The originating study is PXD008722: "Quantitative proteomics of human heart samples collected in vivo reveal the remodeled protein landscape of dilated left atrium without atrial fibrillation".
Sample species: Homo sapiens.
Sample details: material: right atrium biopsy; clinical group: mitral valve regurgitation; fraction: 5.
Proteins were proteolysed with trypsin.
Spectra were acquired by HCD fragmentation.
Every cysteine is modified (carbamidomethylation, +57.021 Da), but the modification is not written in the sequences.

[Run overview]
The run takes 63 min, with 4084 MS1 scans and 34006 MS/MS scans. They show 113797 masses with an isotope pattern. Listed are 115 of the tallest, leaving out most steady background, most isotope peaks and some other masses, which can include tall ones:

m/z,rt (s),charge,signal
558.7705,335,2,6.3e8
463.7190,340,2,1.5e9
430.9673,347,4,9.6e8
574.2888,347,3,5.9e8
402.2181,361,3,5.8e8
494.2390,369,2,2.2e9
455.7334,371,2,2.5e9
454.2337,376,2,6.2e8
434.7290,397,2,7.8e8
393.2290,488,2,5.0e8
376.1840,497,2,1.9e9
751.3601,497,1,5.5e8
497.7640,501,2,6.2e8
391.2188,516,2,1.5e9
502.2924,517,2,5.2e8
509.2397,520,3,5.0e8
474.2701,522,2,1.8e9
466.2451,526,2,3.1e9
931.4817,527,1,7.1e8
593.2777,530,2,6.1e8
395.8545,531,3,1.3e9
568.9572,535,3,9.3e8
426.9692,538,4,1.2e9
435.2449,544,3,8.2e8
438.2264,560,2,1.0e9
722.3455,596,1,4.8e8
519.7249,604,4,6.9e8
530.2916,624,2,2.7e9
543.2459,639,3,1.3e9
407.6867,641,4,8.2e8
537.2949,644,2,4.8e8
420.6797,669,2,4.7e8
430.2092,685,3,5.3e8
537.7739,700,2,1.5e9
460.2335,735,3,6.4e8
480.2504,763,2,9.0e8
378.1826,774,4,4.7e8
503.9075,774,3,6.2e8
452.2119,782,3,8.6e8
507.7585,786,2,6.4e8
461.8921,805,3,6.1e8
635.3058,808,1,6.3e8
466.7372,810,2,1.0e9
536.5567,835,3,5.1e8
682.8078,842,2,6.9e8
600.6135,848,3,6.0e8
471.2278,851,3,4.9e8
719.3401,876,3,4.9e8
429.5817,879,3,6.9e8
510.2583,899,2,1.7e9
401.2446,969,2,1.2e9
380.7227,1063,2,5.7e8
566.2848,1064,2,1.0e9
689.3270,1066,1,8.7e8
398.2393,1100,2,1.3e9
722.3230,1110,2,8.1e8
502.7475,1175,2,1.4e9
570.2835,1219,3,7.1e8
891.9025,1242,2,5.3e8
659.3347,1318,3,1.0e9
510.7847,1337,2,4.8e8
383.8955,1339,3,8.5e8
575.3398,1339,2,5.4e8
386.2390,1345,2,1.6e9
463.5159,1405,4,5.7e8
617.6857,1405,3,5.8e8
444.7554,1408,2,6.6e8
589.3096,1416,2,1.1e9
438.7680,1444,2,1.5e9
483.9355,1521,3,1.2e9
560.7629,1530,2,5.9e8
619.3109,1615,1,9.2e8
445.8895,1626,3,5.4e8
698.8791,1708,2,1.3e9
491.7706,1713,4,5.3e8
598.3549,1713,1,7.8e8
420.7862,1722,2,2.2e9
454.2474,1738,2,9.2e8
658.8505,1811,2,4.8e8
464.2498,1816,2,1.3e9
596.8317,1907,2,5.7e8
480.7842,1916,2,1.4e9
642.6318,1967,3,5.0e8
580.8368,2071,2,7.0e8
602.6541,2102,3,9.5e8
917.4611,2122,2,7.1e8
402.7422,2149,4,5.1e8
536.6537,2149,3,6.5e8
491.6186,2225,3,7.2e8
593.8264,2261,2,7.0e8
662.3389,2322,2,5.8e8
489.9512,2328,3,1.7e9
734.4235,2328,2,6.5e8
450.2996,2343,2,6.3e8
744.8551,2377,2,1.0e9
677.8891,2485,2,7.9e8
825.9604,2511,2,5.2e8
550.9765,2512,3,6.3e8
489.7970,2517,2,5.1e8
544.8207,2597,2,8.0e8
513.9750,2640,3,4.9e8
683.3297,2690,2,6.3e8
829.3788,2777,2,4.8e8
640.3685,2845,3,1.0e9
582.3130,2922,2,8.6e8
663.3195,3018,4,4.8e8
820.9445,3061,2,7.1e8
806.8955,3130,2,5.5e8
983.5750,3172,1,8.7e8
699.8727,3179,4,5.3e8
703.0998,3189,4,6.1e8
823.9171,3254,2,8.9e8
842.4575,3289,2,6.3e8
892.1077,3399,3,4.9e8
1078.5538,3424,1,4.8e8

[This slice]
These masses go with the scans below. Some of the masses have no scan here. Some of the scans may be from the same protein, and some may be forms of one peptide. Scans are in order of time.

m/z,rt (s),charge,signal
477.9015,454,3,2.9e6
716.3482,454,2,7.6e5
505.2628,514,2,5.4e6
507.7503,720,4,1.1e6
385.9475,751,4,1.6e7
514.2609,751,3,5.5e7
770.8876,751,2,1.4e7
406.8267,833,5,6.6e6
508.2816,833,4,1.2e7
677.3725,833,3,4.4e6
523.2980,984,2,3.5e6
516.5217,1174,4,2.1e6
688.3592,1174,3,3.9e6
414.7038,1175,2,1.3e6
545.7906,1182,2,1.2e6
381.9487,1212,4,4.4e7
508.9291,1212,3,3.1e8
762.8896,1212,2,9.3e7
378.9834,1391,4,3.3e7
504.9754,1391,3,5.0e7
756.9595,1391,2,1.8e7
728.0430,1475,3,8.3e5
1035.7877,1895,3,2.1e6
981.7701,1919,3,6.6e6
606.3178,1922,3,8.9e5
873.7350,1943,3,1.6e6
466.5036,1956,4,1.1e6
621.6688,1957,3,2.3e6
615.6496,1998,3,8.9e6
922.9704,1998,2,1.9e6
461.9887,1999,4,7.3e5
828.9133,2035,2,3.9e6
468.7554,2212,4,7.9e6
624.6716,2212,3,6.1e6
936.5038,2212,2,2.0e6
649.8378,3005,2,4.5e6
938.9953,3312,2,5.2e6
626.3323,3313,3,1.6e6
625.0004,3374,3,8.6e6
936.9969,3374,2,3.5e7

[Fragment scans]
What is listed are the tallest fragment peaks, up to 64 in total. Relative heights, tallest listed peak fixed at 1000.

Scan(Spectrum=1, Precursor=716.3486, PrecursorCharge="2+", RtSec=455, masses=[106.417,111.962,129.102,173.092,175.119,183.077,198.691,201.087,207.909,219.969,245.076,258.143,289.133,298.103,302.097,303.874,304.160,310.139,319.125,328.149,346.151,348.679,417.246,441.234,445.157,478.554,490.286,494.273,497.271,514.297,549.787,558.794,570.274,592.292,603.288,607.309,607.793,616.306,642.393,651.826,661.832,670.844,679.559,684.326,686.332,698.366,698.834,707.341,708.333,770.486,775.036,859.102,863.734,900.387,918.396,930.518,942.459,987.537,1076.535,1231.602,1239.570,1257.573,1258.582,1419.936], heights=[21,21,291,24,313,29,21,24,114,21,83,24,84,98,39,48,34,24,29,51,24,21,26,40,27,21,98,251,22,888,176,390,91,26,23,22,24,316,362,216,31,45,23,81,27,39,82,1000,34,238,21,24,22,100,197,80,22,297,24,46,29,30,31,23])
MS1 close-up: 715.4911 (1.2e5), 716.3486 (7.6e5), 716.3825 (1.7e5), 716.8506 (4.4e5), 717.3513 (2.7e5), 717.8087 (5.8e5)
Fragment ions:
173.092: a2
175.119: y1
183.077: b2-H2O
201.087: b2
245.076: DE internal
289.133: CK internal
298.103: b3-H2O
302.097: DEG internal
304.160: y2
346.151: GCK internal
417.246: y3
445.157: b4
494.273: y8++
497.271: y4-NH3
514.297: y4
549.787: y9-H2O++
558.794: y9++
607.793: y10-NH3++
616.306: y10++
642.393: y5
651.826: y11++
707.341: p-H2O++
770.486: y6
900.387: b8-H2O
918.396: b8
930.518: y7
987.537: y8
1231.602: y10
1239.570: b11-H2O
1257.573: b11
1258.582: b11 13C
Proposed peptides:
* EADEGCKKPLER (confidence 99%)

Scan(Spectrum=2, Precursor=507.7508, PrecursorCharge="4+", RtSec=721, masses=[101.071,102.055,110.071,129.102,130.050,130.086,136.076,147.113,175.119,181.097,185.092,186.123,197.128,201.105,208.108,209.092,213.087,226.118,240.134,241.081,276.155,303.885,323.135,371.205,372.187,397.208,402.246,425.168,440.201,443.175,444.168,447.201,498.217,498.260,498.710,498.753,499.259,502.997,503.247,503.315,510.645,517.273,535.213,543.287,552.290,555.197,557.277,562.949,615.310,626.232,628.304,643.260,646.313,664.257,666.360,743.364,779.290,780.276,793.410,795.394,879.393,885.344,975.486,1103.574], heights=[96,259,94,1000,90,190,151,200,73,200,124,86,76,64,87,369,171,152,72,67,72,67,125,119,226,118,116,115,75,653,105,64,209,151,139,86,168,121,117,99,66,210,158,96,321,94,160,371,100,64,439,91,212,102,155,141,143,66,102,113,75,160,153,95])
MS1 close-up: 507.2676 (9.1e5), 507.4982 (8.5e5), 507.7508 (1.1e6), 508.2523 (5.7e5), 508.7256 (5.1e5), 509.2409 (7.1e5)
Fragment ions:
101.071: a1
102.055: Imm-E
129.102: y1-H2O
130.086: y1-NH3
147.113: y1
208.108: b2-H2O
209.092: b2-NH3
226.118: b2
276.155: y2
323.135: b3-H2O
372.187: ENK internal
425.168: PDPD internal
502.997: p-H2O++++
503.247: p-H2O++++ 13C
503.315: y4
535.213: b5-H2O
543.287: y9-H2O++
552.290: y9++
562.949: y14+++
664.257: b6-H2O
779.290: b7-NH3
795.394: y13++
1103.574: y9
Proposed peptides:
* QPDPDENKPMEDKVKEK as its M+1 isotope (confidence 90%)

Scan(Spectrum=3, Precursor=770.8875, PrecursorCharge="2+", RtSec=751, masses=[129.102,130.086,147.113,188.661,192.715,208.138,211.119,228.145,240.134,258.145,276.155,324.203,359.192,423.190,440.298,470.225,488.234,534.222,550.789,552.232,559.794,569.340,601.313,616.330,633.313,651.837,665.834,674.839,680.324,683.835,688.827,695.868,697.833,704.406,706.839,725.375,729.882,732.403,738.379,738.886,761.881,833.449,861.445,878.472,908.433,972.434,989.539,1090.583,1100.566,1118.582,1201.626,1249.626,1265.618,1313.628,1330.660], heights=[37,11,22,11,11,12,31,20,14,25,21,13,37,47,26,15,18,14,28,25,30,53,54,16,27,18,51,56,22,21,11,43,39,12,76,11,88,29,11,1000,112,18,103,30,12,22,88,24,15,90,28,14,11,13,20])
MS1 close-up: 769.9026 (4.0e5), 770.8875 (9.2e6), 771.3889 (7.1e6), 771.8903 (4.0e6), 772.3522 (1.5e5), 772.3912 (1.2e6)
Fragment ions:
129.102: y1-H2O
130.086: y1-NH3
147.113: y1
211.119: b2-NH3
228.145: b2
258.145: y2-H2O
276.155: y2
324.203: b3-NH3
359.192: y3-CH4SO
423.190: y3
440.298: b4
488.234: y4-CH4SO
534.222: y4-H2O
550.789: b9-H2O++
552.232: y4
559.794: b9++
569.340: b5
616.330: y5-CH4SO
633.313: b10++
680.324: y5
688.827: b11-H2O++
697.833: b11++
704.406: a6
732.403: b6
738.886: p-CH4SO++
761.881: p-H2O++
833.449: a7
861.445: b7
908.433: y7-CH4SO
972.434: y7
989.539: b8
1090.583: a9
1100.566: b9-H2O
1118.582: b9
1201.626: b10-CH4SO
1249.626: y10-CH4SO
1265.618: b10
1313.628: y10
1330.660: b11-CH4SO
Proposed peptides:
* ARIVEYEKEM(+15.99)EK (confidence 99%)

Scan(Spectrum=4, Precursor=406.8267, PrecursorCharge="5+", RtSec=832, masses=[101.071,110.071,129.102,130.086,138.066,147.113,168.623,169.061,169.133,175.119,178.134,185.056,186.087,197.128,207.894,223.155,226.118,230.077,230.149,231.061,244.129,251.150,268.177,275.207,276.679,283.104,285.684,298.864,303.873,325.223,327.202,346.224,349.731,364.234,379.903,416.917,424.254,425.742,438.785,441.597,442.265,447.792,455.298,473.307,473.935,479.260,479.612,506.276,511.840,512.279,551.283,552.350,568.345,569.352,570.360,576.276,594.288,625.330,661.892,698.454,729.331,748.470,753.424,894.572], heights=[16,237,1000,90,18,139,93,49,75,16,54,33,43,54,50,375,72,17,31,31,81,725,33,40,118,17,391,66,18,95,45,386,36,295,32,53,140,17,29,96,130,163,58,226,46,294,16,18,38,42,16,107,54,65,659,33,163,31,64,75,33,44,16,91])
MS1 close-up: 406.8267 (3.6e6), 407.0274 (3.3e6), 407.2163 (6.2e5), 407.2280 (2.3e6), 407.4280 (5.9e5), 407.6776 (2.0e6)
Fragment ions:
101.071: Imm-Q
110.071: Imm-H
129.102: y1-H2O
130.086: y1-NH3
147.113: y1
169.133: PV-CO internal
186.087: GQ internal
197.128: PV internal
223.155: a2
230.077: DN internal
230.149: TK internal
231.061: DD internal
244.129: DK internal
251.150: b2
275.207: y2
276.679: y5-H2O++
285.684: y5++
298.864: y8+++
325.223: KPV internal
327.202: PTK internal
346.224: b3-H2O
349.731: y6++
364.234: b3
379.903: y10+++
424.254: KPPT internal
438.785: y8-H2O++
441.597: y12+++
447.792: y8++
455.298: y4-H2O
473.307: y4
479.260: b4
479.612: y13+++
511.840: y9++
552.350: y5-H2O
569.352: y10++
570.360: y5
576.276: b5-H2O
594.288: b5
661.892: y12++
698.454: y6
894.572: y8
Proposed peptides:
* HLLDDNGQDKPVKPPTKK (confidence 99%)

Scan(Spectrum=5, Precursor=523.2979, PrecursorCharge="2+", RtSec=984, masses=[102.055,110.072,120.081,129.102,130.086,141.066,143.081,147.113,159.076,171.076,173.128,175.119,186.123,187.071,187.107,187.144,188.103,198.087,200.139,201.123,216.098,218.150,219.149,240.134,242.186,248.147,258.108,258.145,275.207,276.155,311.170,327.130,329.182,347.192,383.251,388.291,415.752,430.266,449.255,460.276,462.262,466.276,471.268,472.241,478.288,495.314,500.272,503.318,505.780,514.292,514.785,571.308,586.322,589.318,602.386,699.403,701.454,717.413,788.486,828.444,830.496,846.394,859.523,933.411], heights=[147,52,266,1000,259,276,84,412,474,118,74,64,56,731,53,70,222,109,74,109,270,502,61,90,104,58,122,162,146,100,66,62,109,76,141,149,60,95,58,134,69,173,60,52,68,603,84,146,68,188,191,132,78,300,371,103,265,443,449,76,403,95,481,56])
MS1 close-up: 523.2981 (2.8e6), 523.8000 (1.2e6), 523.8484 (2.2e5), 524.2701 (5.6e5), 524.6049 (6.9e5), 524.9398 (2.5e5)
Fragment ions:
102.055: Imm-E
129.102: y1-H2O
130.086: y1-NH3
147.113: y1
188.103: a2
198.087: b2-H2O
200.139: y2-H2O
201.123: y2-NH3
216.098: b2
218.150: y2
311.170: b3-H2O
329.182: b3
347.192: y3
415.752: y7++
460.276: y4
466.276: y8++
500.272: KELE internal
514.292: p-H2O++
514.785: p-NH3++
571.308: y5-H2O
586.322: b5
589.318: y5
699.403: b6
717.413: y6
828.444: b7
830.496: y7
Proposed peptides:
* NTLKELEAK (confidence 99%)

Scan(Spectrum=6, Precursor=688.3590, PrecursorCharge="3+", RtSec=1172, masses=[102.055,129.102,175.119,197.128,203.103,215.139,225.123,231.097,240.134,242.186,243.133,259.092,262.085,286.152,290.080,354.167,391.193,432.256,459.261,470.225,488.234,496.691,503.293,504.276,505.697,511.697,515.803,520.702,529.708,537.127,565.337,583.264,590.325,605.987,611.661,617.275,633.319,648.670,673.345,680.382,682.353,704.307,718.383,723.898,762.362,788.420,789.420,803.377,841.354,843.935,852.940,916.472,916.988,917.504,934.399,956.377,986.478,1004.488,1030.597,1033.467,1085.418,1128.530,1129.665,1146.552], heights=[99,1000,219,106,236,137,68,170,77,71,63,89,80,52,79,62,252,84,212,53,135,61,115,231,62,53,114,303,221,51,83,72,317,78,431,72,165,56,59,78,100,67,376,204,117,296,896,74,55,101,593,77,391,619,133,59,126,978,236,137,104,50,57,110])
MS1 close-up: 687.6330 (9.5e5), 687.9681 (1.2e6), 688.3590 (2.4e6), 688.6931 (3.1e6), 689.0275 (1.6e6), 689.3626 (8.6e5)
Fragment ions:
102.055: Imm-E
175.119: y1
203.103: a2
231.097: b2
242.186: LK internal
259.092: EE internal
432.256: y4
459.261: y9++
470.225: b4-H2O
488.234: b4
503.293: y5
515.803: y10++
565.337: y11++
590.325: y6
611.661: y17+++
617.275: b5
673.345: b12++
680.382: y13++
682.353: p-H2O+++
704.307: b6
718.383: y7
723.898: y14++
788.420: y15++
789.420: y8
843.935: y16-H2O++
852.940: y16++
916.988: y17++
934.399: b8
1030.597: y10
1033.467: b9
1128.530: b10-H2O
1129.665: y11
1146.552: b10
Proposed peptides:
* TEKEESTEVLKAQSAGTVR (confidence 99%)

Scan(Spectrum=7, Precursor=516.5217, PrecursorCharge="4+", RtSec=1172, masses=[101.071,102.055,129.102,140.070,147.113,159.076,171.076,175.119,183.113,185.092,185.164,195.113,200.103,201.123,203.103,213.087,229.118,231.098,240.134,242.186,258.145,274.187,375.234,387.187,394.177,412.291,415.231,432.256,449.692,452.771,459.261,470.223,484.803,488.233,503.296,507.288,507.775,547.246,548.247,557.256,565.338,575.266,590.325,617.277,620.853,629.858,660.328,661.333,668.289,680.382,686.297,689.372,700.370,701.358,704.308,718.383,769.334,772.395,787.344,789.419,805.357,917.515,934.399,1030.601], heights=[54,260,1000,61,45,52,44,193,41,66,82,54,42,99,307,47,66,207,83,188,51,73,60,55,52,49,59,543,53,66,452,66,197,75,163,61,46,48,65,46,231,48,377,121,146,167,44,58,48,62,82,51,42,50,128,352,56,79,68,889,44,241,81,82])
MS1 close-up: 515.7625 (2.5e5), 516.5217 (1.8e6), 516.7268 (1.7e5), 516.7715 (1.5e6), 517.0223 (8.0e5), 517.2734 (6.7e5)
Same neutral mass as scan 6, at another charge and at about the same time. The peaks in common include scan 6's y5, y6, y7, y8, y9++, y10, y11++ and y13++.
Fragment ions:
101.071: Imm-Q
102.055: Imm-E
159.076: SA internal
175.119: y1
183.113: TV-H2O internal
200.103: AQ internal
201.123: TV internal
203.103: a2
213.087: b2-H2O
229.118: EV internal
231.098: b2
240.134: EK-H2O internal
242.186: LK internal
258.145: EK internal
274.187: y2
375.234: y3
387.187: EKE internal
394.177: b7-H2O++
412.291: VLKA internal
415.231: y4-NH3
432.256: y4
459.261: y9++
470.223: b4-H2O
488.233: b4
503.296: y5
507.288: y10-NH3++
565.338: y11++
590.325: y6
617.277: b5
620.853: y12-H2O++
629.858: y12++
680.382: y13++
686.297: b6-H2O
700.370: y7-H2O
701.358: y7-NH3
704.308: b6
718.383: y7
772.395: y8-NH3
787.344: b7-H2O
789.419: y8
805.357: b7
917.515: y9
934.399: b8
1030.601: y10
Proposed peptides:
* TEKEESTEVLKAQSAGTVR (confidence 99%)

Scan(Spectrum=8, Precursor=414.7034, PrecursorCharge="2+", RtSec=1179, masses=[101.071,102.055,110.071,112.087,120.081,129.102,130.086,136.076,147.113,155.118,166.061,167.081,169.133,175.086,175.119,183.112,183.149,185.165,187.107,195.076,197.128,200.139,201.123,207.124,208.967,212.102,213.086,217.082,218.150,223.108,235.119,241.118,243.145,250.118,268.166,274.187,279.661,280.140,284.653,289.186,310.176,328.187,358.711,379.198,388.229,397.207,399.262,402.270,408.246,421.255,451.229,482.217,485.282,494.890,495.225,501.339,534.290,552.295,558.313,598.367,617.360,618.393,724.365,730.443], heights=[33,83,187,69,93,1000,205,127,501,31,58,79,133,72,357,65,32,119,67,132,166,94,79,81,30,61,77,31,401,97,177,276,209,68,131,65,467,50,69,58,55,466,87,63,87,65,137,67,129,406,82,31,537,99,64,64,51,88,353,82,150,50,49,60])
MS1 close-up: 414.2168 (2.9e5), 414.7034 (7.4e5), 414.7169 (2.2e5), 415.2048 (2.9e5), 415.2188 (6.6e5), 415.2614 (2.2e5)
Fragment ions: none
Proposed peptides: no peptide assigned

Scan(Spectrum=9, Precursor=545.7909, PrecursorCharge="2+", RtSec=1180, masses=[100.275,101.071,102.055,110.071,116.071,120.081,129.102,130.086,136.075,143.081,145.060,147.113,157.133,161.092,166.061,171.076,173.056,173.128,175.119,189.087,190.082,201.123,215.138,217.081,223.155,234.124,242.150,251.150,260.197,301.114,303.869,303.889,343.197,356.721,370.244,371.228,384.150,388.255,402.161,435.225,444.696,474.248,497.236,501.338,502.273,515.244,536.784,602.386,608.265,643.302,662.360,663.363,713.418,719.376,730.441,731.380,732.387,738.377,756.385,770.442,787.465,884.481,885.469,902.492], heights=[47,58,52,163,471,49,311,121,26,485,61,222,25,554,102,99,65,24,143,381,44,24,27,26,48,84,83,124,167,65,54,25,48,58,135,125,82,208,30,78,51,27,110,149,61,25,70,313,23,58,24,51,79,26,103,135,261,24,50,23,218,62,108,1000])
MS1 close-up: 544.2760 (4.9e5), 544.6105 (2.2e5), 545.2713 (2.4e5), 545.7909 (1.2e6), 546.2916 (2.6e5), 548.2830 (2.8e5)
Fragment ions:
101.071: Imm-Q
129.102: y1-H2O
130.086: y1-NH3
145.060: N(+0.98)G-CO internal
147.113: y1
161.092: a2
171.076: b2-H2O
173.056: N(+0.98)G internal
189.087: b2
215.138: TI internal
217.081: TN(+0.98) internal
242.150: IQ internal
260.197: y2
301.114: N(+0.98)GQ internal
343.197: QTI internal
356.721: y6-H2O++
370.244: y3-H2O
371.228: y3-NH3
388.255: y3
402.161: TN(+0.98)GQ internal
501.338: y4
502.273: y9++
536.784: p-H2O++
602.386: y5
713.418: y6-NH3
730.441: y6
770.442: y7-NH3
787.465: y7
884.481: y8-H2O
885.469: y8-NH3
902.492: y8
Proposed peptides:
* STN(+0.98)GQTIQLK (confidence 99%)

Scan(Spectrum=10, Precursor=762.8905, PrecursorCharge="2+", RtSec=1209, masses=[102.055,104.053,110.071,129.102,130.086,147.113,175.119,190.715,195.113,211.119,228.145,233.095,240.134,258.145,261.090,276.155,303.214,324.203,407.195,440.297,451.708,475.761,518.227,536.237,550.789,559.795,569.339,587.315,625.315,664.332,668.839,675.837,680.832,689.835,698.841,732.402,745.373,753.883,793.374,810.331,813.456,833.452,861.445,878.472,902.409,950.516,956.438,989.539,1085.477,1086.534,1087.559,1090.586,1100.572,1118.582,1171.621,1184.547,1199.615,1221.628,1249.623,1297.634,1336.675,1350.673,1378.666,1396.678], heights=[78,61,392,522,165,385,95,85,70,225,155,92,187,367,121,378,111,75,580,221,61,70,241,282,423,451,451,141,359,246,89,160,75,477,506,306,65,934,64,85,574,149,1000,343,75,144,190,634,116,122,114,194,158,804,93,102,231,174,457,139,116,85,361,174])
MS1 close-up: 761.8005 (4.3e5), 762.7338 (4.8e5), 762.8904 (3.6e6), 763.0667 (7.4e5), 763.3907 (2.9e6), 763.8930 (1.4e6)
Relative to scan 3, the neutral mass is about 15.99 Da lighter. Recurring here: that scan's b5, b6, b7, b8, b9, b9++, y1 and y2. Moved by the same mass, divided by the ion's charge: scan 3's b10 to 1249.623, b10++ to 625.315, b11++ to 689.835, y3 to 407.195, y4 to 536.237.
Fragment ions:
102.055: Imm-E
104.053: Imm-M
129.102: y1-H2O
130.086: y1-NH3
147.113: y1
211.119: b2-NH3
228.145: b2
233.095: EM-CO internal
258.145: y2-H2O
261.090: EM internal
276.155: y2
324.203: b3-NH3
407.195: y3
440.297: b4
518.227: y4-H2O
536.237: y4
550.789: b9-H2O++
559.795: b9++
569.339: b5
625.315: b10++
664.332: y5
680.832: b11-H2O++
689.835: b11++
732.402: b6
753.883: p-H2O++
793.374: y6
833.452: a7
861.445: b7
956.438: y7
989.539: b8
1085.477: y8
1090.586: a9
1100.572: b9-H2O
1118.582: b9
1184.547: y9
1221.628: a10
1249.623: b10
1297.634: y10
1350.673: a11
1378.666: b11
Proposed peptides:
* ARIVEYEKEMEK (confidence 99%)

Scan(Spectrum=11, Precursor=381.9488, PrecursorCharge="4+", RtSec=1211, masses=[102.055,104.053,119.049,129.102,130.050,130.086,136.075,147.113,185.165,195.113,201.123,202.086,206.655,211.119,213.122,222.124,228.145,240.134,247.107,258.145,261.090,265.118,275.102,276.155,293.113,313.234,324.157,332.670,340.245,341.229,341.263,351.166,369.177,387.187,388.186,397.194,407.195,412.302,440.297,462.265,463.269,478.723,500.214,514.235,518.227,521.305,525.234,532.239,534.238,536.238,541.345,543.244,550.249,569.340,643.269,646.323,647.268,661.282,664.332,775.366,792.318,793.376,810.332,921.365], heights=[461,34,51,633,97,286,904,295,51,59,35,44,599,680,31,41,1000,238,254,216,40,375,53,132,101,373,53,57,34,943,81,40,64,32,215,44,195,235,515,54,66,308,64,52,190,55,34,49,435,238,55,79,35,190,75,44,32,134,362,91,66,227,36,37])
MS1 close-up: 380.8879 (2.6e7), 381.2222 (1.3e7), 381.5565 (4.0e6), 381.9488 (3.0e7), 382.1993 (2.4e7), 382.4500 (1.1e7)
The same neutral mass as scan 10, in a different charge state and at about the same time. Recurring here: scan 10's b4, b5, y1, y2, y3, y4, y5 and y6.
Fragment ions:
102.055: Imm-E
104.053: Imm-M
129.102: y1-H2O
130.086: y1-NH3
136.075: Imm-Y
147.113: y1
211.119: b2-NH3
228.145: b2
258.145: y2-H2O
261.090: EM internal
265.118: EY-CO internal
275.102: EY-H2O internal
276.155: y2
293.113: EY internal
313.234: a3
324.157: y5-NH3++
332.670: y5++
341.229: b3
369.177: EKE-H2O internal
387.187: EKE internal
388.186: y6-H2O++
397.194: y6++
407.195: y3
412.302: a4
440.297: b4
478.723: y7++
518.227: y4-H2O
534.238: y8-H2O++
536.238: y4
541.345: a5
543.244: y8++
550.249: EYEK internal
569.340: b5
646.323: y5-H2O
664.332: y5
775.366: y6-H2O
793.376: y6
Proposed peptides:
* ARIVEYEKEMEK (confidence 99%)

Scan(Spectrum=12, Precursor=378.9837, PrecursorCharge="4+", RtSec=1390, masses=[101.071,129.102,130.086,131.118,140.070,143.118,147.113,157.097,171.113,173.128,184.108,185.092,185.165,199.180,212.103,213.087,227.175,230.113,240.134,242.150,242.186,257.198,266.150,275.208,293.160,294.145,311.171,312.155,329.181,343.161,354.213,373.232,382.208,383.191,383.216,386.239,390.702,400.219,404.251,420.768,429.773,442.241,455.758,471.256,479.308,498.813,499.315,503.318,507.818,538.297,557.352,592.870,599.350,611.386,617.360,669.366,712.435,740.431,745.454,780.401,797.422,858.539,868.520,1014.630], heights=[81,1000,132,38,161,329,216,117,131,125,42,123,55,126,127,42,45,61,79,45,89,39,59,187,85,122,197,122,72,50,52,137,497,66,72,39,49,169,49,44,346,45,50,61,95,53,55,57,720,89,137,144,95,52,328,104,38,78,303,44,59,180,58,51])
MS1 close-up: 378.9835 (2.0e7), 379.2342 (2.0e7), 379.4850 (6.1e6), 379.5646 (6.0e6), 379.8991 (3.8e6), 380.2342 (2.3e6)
Fragment ions:
101.071: a1
129.102: y1-H2O
130.086: y1-NH3
143.118: VA-CO internal
147.113: y1
157.097: VG internal
171.113: VA internal
212.103: b2-H2O
213.087: b2-NH3
230.113: b2
242.186: IK internal
257.198: y2-H2O
275.208: y2
311.171: b3-H2O
312.155: b3-NH3
329.181: b3
343.161: NVE internal
373.232: y6++
382.208: b4-H2O
383.191: b4-NH3
386.239: y3-H2O
400.219: b4
404.251: y3
420.768: y7-H2O++
429.773: y7++
471.256: KNVE internal
479.308: y8++
498.813: y9-H2O++
499.315: y9-H2O++ 13C
503.318: y4
507.818: y9++
538.297: b6-H2O
557.352: y10++
592.870: y11++
599.350: y5-H2O
617.360: y5
745.454: y6
858.539: y7
1014.630: y9
Proposed peptides:
* QTVAVGVIKNVEKK (confidence 99%)

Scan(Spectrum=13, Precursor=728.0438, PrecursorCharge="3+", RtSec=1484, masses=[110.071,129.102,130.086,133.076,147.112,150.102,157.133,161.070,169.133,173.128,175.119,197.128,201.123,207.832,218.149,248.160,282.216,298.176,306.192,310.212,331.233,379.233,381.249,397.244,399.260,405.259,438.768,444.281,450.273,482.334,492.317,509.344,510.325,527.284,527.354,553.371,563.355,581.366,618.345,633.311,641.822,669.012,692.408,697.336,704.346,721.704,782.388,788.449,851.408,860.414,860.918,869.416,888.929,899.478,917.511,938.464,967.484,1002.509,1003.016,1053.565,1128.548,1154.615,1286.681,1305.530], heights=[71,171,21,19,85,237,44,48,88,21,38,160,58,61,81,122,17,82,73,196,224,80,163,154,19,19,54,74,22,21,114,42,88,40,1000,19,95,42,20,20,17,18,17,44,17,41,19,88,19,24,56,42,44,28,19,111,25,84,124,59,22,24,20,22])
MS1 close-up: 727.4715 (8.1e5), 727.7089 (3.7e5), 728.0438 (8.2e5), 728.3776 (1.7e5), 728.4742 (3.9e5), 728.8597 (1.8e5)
Fragment ions: none
Proposed peptides: no peptide assigned

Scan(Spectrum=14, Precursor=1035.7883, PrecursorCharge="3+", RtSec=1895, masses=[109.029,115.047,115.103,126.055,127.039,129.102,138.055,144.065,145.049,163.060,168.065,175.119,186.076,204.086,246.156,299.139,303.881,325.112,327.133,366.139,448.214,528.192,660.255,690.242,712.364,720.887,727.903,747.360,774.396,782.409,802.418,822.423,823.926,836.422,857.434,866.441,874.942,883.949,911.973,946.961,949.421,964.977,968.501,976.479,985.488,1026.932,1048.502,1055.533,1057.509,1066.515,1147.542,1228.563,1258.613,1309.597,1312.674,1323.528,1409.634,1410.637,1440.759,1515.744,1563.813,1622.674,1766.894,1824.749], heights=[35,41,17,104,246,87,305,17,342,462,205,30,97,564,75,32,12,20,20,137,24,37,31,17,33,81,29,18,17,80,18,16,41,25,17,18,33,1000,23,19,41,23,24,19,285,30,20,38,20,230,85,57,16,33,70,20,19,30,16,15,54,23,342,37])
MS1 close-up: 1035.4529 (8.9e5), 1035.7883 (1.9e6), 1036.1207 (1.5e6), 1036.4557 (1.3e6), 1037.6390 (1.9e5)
Fragment ions:
138.055: ox HexNAc fragment
144.065: ox HexNAc fragment
168.065: ox HexNAc-2H2O
175.119: y1
186.076: ox HexNAc-H2O
204.086: ox HexNAc
299.139: a2
327.133: b2
366.139: ox HexHexNAc
528.192: ox Hex2HexNAc
712.364: b6
782.409: Y0++
883.949: Y1++
985.488: Y2++
1066.515: Y3++
1147.542: Y4++
1228.563: Y5++
1563.813: Y0
1766.894: Y1
Proposed peptides:
* YYKGSLSYLN(+1540.53)VTR as its M+1 isotope (confidence 90%)

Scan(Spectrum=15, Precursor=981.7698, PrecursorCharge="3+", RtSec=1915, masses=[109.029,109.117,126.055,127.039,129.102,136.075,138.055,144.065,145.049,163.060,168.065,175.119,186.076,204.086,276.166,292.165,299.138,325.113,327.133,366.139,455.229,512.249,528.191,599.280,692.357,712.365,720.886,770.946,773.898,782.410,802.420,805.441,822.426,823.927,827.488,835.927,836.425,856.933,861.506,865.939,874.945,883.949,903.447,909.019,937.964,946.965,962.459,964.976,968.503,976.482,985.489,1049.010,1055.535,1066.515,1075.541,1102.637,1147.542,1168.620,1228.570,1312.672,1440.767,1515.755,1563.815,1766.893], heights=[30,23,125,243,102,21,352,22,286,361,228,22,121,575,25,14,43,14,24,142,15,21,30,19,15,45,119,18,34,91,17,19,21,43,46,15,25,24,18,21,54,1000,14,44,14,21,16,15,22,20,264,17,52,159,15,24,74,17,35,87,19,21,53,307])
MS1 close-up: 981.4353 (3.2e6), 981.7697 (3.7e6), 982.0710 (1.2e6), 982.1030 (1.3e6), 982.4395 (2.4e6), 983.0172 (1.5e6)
Fragment ions:
136.075: Imm-Y
138.055: ox HexNAc fragment
144.065: ox HexNAc fragment
168.065: ox HexNAc-2H2O
175.119: y1
186.076: ox HexNAc-H2O
204.086: ox HexNAc
276.166: y2
292.165: YK internal
299.138: a2
327.133: b2
366.139: ox HexHexNAc
455.229: b3
512.249: b4
528.191: ox Hex2HexNAc
599.280: b5
712.365: b6
782.410: Y0++
883.949: Y1++
962.459: b8
985.489: Y2++
1066.515: Y3++
1075.541: b9
1147.542: Y4++
1228.570: Y5++
1563.815: Y0
1766.893: Y1
Proposed peptides:
* YYKGSLSYLN(+1378.48)VTR as its M+1 isotope (confidence 90%)

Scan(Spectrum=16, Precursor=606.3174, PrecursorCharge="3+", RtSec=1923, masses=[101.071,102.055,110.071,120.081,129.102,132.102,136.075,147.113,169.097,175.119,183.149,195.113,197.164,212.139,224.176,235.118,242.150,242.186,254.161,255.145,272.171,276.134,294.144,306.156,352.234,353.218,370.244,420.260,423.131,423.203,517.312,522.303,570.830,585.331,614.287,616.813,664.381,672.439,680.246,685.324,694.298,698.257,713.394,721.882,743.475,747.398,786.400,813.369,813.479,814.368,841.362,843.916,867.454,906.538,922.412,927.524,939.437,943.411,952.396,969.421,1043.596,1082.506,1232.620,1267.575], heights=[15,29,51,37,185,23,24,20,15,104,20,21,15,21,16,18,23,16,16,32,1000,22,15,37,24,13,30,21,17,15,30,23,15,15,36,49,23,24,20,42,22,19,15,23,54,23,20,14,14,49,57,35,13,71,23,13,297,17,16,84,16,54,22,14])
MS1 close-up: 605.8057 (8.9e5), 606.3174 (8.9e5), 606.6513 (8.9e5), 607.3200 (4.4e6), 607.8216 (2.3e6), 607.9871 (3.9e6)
Fragment ions:
101.071: Imm-Q
102.055: Imm-E
110.071: Imm-H
129.102: b2++
132.102: y1
136.075: Imm-Y
420.260: b3
517.312: b4
616.813: b9++
721.882: b11++
786.400: b12++
1232.620: b9
Proposed peptides:
* KKYPYW(+3.99)PHQPIENL (confidence 70%)
* something else (confidence 30%)

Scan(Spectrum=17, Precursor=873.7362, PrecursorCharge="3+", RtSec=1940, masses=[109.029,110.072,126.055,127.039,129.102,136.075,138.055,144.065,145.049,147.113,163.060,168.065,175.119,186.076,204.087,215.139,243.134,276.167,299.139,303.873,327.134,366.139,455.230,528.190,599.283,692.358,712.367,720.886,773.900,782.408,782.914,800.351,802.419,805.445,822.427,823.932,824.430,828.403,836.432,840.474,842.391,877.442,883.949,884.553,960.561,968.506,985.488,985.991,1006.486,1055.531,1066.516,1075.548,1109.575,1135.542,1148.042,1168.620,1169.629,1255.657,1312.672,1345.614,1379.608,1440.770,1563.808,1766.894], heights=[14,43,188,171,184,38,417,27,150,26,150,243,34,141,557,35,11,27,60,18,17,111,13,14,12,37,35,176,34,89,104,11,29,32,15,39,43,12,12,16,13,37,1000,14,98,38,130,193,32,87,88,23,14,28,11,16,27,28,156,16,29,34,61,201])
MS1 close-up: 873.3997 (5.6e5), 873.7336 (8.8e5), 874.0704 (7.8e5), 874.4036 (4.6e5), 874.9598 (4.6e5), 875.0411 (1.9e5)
Fragment ions:
136.075: Imm-Y
138.055: ox HexNAc fragment
144.065: ox HexNAc fragment
168.065: ox HexNAc-2H2O
175.119: y1
186.076: ox HexNAc-H2O
204.087: ox HexNAc
276.167: y2
299.139: a2
327.134: b2
366.139: ox HexHexNAc
455.230: b3
528.190: ox Hex2HexNAc
599.283: b5
712.367: b6
782.408: Y0++
782.914: Y0++ 13C
883.949: Y1++
985.488: Y2++
985.991: Y2++ 13C
1066.516: Y3++
1075.548: b9
1563.808: Y0
1766.894: Y1
Proposed peptides:
* YYKGSLSYLN(+1054.37)VTR as its M+1 isotope (confidence 90%)

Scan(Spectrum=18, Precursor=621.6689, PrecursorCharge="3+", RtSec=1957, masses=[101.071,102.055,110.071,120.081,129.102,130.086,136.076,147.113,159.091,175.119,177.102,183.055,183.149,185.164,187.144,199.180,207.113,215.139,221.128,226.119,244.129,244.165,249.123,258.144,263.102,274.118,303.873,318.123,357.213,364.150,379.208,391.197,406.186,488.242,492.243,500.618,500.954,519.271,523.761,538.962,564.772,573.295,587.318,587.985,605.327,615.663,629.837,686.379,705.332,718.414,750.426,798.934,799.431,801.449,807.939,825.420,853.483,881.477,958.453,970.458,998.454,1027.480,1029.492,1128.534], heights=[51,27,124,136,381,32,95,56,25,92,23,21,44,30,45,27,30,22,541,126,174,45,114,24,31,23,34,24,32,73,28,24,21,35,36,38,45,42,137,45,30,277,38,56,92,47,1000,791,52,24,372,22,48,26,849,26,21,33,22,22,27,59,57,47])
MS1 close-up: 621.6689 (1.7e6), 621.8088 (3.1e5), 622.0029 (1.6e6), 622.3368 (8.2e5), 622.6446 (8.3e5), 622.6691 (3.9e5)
Fragment ions:
102.055: Imm-E
120.081: Imm-F
175.119: y1
221.128: a2
244.129: DK internal
249.123: b2
263.102: FD internal
318.123: y2-NH3
357.213: DKI internal
364.150: b3
391.197: FDK internal
406.186: y3
488.242: y8++
492.243: b4
500.618: y13+++
500.954: y13+++ 13C
519.271: y4
523.761: y9++
538.962: y14+++
573.295: y10++
587.318: b5-H2O
587.985: y15+++
605.327: b5
615.663: p-H2O+++
629.837: y11++
686.379: y12++
705.332: y6
718.414: b6
750.426: y13++
798.934: y14-H2O++
799.431: y14-NH3++
807.939: y14++
881.477: y15++
958.453: y8-NH3
1029.492: y9-NH3
Proposed peptides:
* TFDKILVANRGEIACR (confidence 99%)

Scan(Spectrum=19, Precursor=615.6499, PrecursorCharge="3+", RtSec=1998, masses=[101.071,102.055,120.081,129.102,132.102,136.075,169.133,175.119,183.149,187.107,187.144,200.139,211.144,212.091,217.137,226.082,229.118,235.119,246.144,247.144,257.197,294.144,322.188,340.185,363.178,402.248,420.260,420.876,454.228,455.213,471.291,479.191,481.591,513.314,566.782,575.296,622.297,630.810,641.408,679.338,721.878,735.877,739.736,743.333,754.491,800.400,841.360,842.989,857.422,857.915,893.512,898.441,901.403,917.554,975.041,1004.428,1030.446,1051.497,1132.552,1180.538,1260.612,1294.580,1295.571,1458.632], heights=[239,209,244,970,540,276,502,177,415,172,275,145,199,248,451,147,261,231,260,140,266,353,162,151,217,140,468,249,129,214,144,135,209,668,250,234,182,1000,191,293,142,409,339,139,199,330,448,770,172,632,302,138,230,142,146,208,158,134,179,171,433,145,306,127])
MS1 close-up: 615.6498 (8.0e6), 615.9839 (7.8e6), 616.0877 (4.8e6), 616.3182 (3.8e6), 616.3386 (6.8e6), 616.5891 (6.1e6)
Fragment ions:
101.071: Imm-Q
102.055: Imm-E
129.102: b2++
132.102: y1
136.075: Imm-Y
229.118: y2-NH3
246.144: y2
257.197: b2
340.185: PIE internal
363.178: PHQ internal
402.248: b3-H2O
420.260: b3
454.228: PIEN internal
479.191: PYW(+31.99) internal
566.782: b8++
622.297: b9-NH3++
630.810: b9++
679.338: b10++
735.877: b11++
800.400: b12++
841.360: PYW(+31.99)PHQ internal
857.422: b13++
898.441: b6
1132.552: b8
1260.612: b9
Proposed peptides:
* KKYPYW(+31.99)PHQPIENL (confidence 85%)
* something else (confidence 15%)

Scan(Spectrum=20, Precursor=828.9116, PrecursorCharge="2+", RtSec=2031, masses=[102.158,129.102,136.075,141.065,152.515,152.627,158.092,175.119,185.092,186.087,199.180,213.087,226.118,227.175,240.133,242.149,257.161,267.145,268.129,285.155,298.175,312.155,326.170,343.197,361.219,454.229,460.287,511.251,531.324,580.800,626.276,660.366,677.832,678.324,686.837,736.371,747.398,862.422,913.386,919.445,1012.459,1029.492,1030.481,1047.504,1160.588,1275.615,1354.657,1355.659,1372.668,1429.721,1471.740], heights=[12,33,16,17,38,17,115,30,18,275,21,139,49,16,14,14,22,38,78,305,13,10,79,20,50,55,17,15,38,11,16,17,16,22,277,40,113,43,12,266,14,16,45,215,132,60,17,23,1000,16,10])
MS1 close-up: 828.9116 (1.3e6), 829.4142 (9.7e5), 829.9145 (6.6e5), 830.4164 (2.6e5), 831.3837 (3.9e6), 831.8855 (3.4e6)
Fragment ions:
158.092: a2
175.119: y1
185.092: PD-CO internal
186.087: b2
213.087: PD internal
242.149: IQ internal
257.161: a3
267.145: b3-H2O
268.129: b3-NH3
285.155: b3
312.155: VPD internal
326.170: PDI internal
361.219: y3
454.229: PDIQ internal
460.287: y4
511.251: PDIQG internal
531.324: y5
580.800: y11++
626.276: PDIQGD internal
660.366: y6
677.832: y13-H2O++
678.324: y13-NH3++
686.837: y13++
736.371: y14++
747.398: y7
862.422: y8
919.445: y9
1029.492: y10-H2O
1030.481: y10-NH3
1047.504: y10
1160.588: y11
1275.615: y12
1354.657: y13-H2O
1355.659: y13-H2O 13C
1372.668: y13
1471.740: y14
Proposed peptides:
* NAVPDIQGDSEAVSVR (confidence 99%)

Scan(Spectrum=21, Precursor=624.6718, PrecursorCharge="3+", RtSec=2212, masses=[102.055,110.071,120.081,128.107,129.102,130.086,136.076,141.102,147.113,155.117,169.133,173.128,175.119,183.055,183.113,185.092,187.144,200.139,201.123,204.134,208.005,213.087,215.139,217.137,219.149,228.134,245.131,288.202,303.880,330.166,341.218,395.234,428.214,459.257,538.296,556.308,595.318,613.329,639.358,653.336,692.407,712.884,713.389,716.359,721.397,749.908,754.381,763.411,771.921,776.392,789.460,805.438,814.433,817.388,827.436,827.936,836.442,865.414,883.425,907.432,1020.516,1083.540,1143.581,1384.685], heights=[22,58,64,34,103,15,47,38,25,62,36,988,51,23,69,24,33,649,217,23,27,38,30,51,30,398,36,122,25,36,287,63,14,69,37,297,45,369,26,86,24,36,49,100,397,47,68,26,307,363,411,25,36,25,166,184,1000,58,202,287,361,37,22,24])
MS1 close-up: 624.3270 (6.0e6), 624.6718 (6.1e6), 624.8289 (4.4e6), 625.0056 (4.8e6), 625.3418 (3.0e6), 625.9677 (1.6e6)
Fragment ions:
102.055: Imm-E
120.081: Imm-F
173.128: a2
175.119: y1
183.113: b2-H2O
185.092: DP-CO internal
201.123: b2
213.087: DP internal
288.202: y2
330.166: b3
395.234: y6++
653.336: PNVRAD internal
692.407: y5
712.884: y12-NH3++
713.389: y12-NH3++ 13C
721.397: y12++
763.411: y13-NH3++
771.921: y13++
789.460: y6
827.436: y14-H2O++
827.936: y14-NH3++
836.442: y14++
1083.540: b10
Proposed peptides:
* SIETPNVRADPFKELR (confidence 90%)

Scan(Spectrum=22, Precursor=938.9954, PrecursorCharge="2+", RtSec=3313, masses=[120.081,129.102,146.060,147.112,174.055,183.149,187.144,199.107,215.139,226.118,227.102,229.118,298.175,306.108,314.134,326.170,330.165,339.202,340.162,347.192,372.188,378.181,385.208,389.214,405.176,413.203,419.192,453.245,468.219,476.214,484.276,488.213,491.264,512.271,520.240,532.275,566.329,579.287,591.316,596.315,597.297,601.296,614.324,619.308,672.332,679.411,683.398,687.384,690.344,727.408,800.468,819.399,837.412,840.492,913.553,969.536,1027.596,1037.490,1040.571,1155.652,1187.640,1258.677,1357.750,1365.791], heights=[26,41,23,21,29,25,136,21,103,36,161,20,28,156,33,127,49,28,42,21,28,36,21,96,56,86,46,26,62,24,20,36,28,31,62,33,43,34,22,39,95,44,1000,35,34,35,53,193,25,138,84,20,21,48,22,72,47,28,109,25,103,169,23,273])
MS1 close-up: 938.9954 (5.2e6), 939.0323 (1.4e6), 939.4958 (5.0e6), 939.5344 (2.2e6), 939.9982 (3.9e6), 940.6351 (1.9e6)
Fragment ions:
120.081: Imm-F
129.102: y1-H2O
147.112: y1
187.144: a2
215.139: b2
226.118: PQ internal
229.118: ID internal
306.108: DW(+3.99) internal
330.165: b3
339.202: IPQ internal
340.162: PQN internal
372.188: y3-NH3
389.214: y3
405.176: DW(+3.99)V internal
419.192: IDW(+3.99) internal
453.245: IPQN internal
468.219: PQNQ internal
476.214: DW(+3.99)VA internal
512.271: y9-NH3++
520.240: b4
591.316: a5
597.297: y5-NH3
601.296: b5-H2O
614.324: y5
619.308: b5
672.332: b6-H2O
690.344: b6
727.408: y6
819.399: b7-H2O
837.412: b7
840.492: y7
969.536: y8
1037.490: b9
1040.571: y9
1187.640: y10
1258.677: y11
1357.750: y12
Proposed peptides:
* TIDW(+3.99)VAFAEIIPQNQK (confidence 90%)

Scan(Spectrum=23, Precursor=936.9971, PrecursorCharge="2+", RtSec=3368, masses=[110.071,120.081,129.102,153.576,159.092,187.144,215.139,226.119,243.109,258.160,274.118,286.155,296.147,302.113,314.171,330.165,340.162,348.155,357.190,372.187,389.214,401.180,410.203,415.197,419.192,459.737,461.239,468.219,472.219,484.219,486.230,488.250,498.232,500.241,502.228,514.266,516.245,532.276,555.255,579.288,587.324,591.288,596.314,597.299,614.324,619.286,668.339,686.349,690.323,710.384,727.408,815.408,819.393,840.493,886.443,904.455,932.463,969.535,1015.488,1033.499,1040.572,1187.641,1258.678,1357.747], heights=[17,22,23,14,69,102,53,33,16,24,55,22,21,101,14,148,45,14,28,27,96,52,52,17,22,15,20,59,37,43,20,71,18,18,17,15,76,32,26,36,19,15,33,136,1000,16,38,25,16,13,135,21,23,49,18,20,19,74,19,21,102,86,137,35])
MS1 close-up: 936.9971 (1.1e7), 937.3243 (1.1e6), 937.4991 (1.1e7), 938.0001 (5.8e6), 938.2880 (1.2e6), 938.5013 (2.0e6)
Against scan 22, this peptide measures about 4.00 Da lighter. Shared peaks include that scan's y5, y6, y7, y8, y9, y10, y11 and y12. Moved by the same mass: that scan's b4 to 516.245, b6 to 686.349, b9 to 1033.499.
Fragment ions:
120.081: Imm-F
129.102: y1-H2O
159.092: Imm-W
187.144: a2
215.139: b2
226.119: PQ internal
243.109: QN internal
258.160: WV-CO internal
274.118: DW-CO internal
286.155: WV internal
302.113: DW internal
314.171: AEI internal
330.165: b3
340.162: PQN internal
348.155: FAE internal
357.190: WVA internal
372.187: y3-NH3
389.214: y3
401.180: DWV internal
415.197: IDW internal
419.192: AFAE internal
461.239: FAEI internal
468.219: PQNQ internal
472.219: DWVA internal
488.250: a4
498.232: b4-H2O
500.241: y4-NH3
514.266: IDWV internal
516.245: b4
597.299: b5-H2O
614.324: y5
668.339: b6-H2O
686.349: b6
710.384: y6-NH3
727.408: y6
815.408: b7-H2O
840.493: y7
886.443: b8-H2O
904.455: b8
969.535: y8
1015.488: b9-H2O
1033.499: b9
1040.572: y9
1187.641: y10
1258.678: y11
1357.747: y12
Proposed peptides:
* TIDWVAFAEIIPQNQK (confidence 99%)

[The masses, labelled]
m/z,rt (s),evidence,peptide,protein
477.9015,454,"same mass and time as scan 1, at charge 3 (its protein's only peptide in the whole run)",EADEGCKKPLER,RPRD1B (rests on one peptide)
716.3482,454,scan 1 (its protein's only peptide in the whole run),EADEGCKKPLER,RPRD1B (rests on one peptide)
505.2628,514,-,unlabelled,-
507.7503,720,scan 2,QPDPDENKPMEDKVKEK as its M+1 isotope,CAST
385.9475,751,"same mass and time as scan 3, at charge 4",ARIVEYEKEM(+15.99)EK,ATP5PD
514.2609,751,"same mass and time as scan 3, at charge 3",ARIVEYEKEM(+15.99)EK,ATP5PD
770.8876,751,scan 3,ARIVEYEKEM(+15.99)EK,ATP5PD
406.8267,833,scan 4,HLLDDNGQDKPVKPPTKK,CAST
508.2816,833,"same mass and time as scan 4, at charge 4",HLLDDNGQDKPVKPPTKK,CAST
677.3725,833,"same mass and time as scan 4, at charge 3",HLLDDNGQDKPVKPPTKK,CAST
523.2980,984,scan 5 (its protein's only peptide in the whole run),NTLKELEAK,GGPS1 (rests on one peptide)
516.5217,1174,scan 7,TEKEESTEVLKAQSAGTVR,CAST
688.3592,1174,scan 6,TEKEESTEVLKAQSAGTVR,CAST
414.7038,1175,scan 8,unlabelled,-
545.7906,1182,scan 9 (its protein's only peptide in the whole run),STN(+0.98)GQTIQLK,OMD (rests on one peptide)
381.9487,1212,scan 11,ARIVEYEKEMEK,ATP5PD
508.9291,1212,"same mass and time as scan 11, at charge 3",ARIVEYEKEMEK,ATP5PD
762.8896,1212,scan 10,ARIVEYEKEMEK,ATP5PD
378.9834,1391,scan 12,QTVAVGVIKNVEKK,EEF1A2
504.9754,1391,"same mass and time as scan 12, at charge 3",QTVAVGVIKNVEKK,EEF1A2
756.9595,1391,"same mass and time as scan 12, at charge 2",QTVAVGVIKNVEKK,EEF1A2
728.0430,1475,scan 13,unlabelled,-
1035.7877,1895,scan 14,YYKGSLSYLN(+1540.53)VTR as its M+1 isotope,CTSD
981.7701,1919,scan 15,YYKGSLSYLN(+1378.48)VTR as its M+1 isotope,CTSD
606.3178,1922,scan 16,KKYPYW(+3.99)PHQPIENL (uncertain),"ATP5PD, if the peptide is right"
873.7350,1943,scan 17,YYKGSLSYLN(+1054.37)VTR as its M+1 isotope,CTSD
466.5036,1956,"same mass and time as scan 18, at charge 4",TFDKILVANRGEIACR,PCCA
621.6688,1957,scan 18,TFDKILVANRGEIACR,PCCA
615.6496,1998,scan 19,KKYPYW(+31.99)PHQPIENL,ATP5PD
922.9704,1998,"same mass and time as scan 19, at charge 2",KKYPYW(+31.99)PHQPIENL,ATP5PD
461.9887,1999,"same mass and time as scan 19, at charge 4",KKYPYW(+31.99)PHQPIENL,ATP5PD
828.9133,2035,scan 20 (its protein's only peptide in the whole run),NAVPDIQGDSEAVSVR,PKIG (rests on one peptide)
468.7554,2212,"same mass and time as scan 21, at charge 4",SIETPNVRADPFKELR,SGCD
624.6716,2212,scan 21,SIETPNVRADPFKELR,SGCD
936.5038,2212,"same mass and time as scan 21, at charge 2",SIETPNVRADPFKELR,SGCD
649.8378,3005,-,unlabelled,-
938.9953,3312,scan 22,TIDW(+3.99)VAFAEIIPQNQK,ATP5PD
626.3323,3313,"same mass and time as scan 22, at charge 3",TIDW(+3.99)VAFAEIIPQNQK,ATP5PD
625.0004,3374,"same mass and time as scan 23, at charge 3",TIDWVAFAEIIPQNQK,ATP5PD
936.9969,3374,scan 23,TIDWVAFAEIIPQNQK,ATP5PD

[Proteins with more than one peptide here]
- Scans 2, 4, 6 and 7: 3 peptides of Calpastatin (CAST, P20810). These scans cover residues 251-269, 582-598 and 620-637 of its 708 residues.
- Scans 3, 10, 11, 19, 22 and 23: 3 peptides of ATP synthase peripheral stalk subunit d, mitochondrial (ATP5PD, O75947). These scans cover residues 10-25, 110-121 and 148-161 of its 161 residues. Scan 16 may belong here too.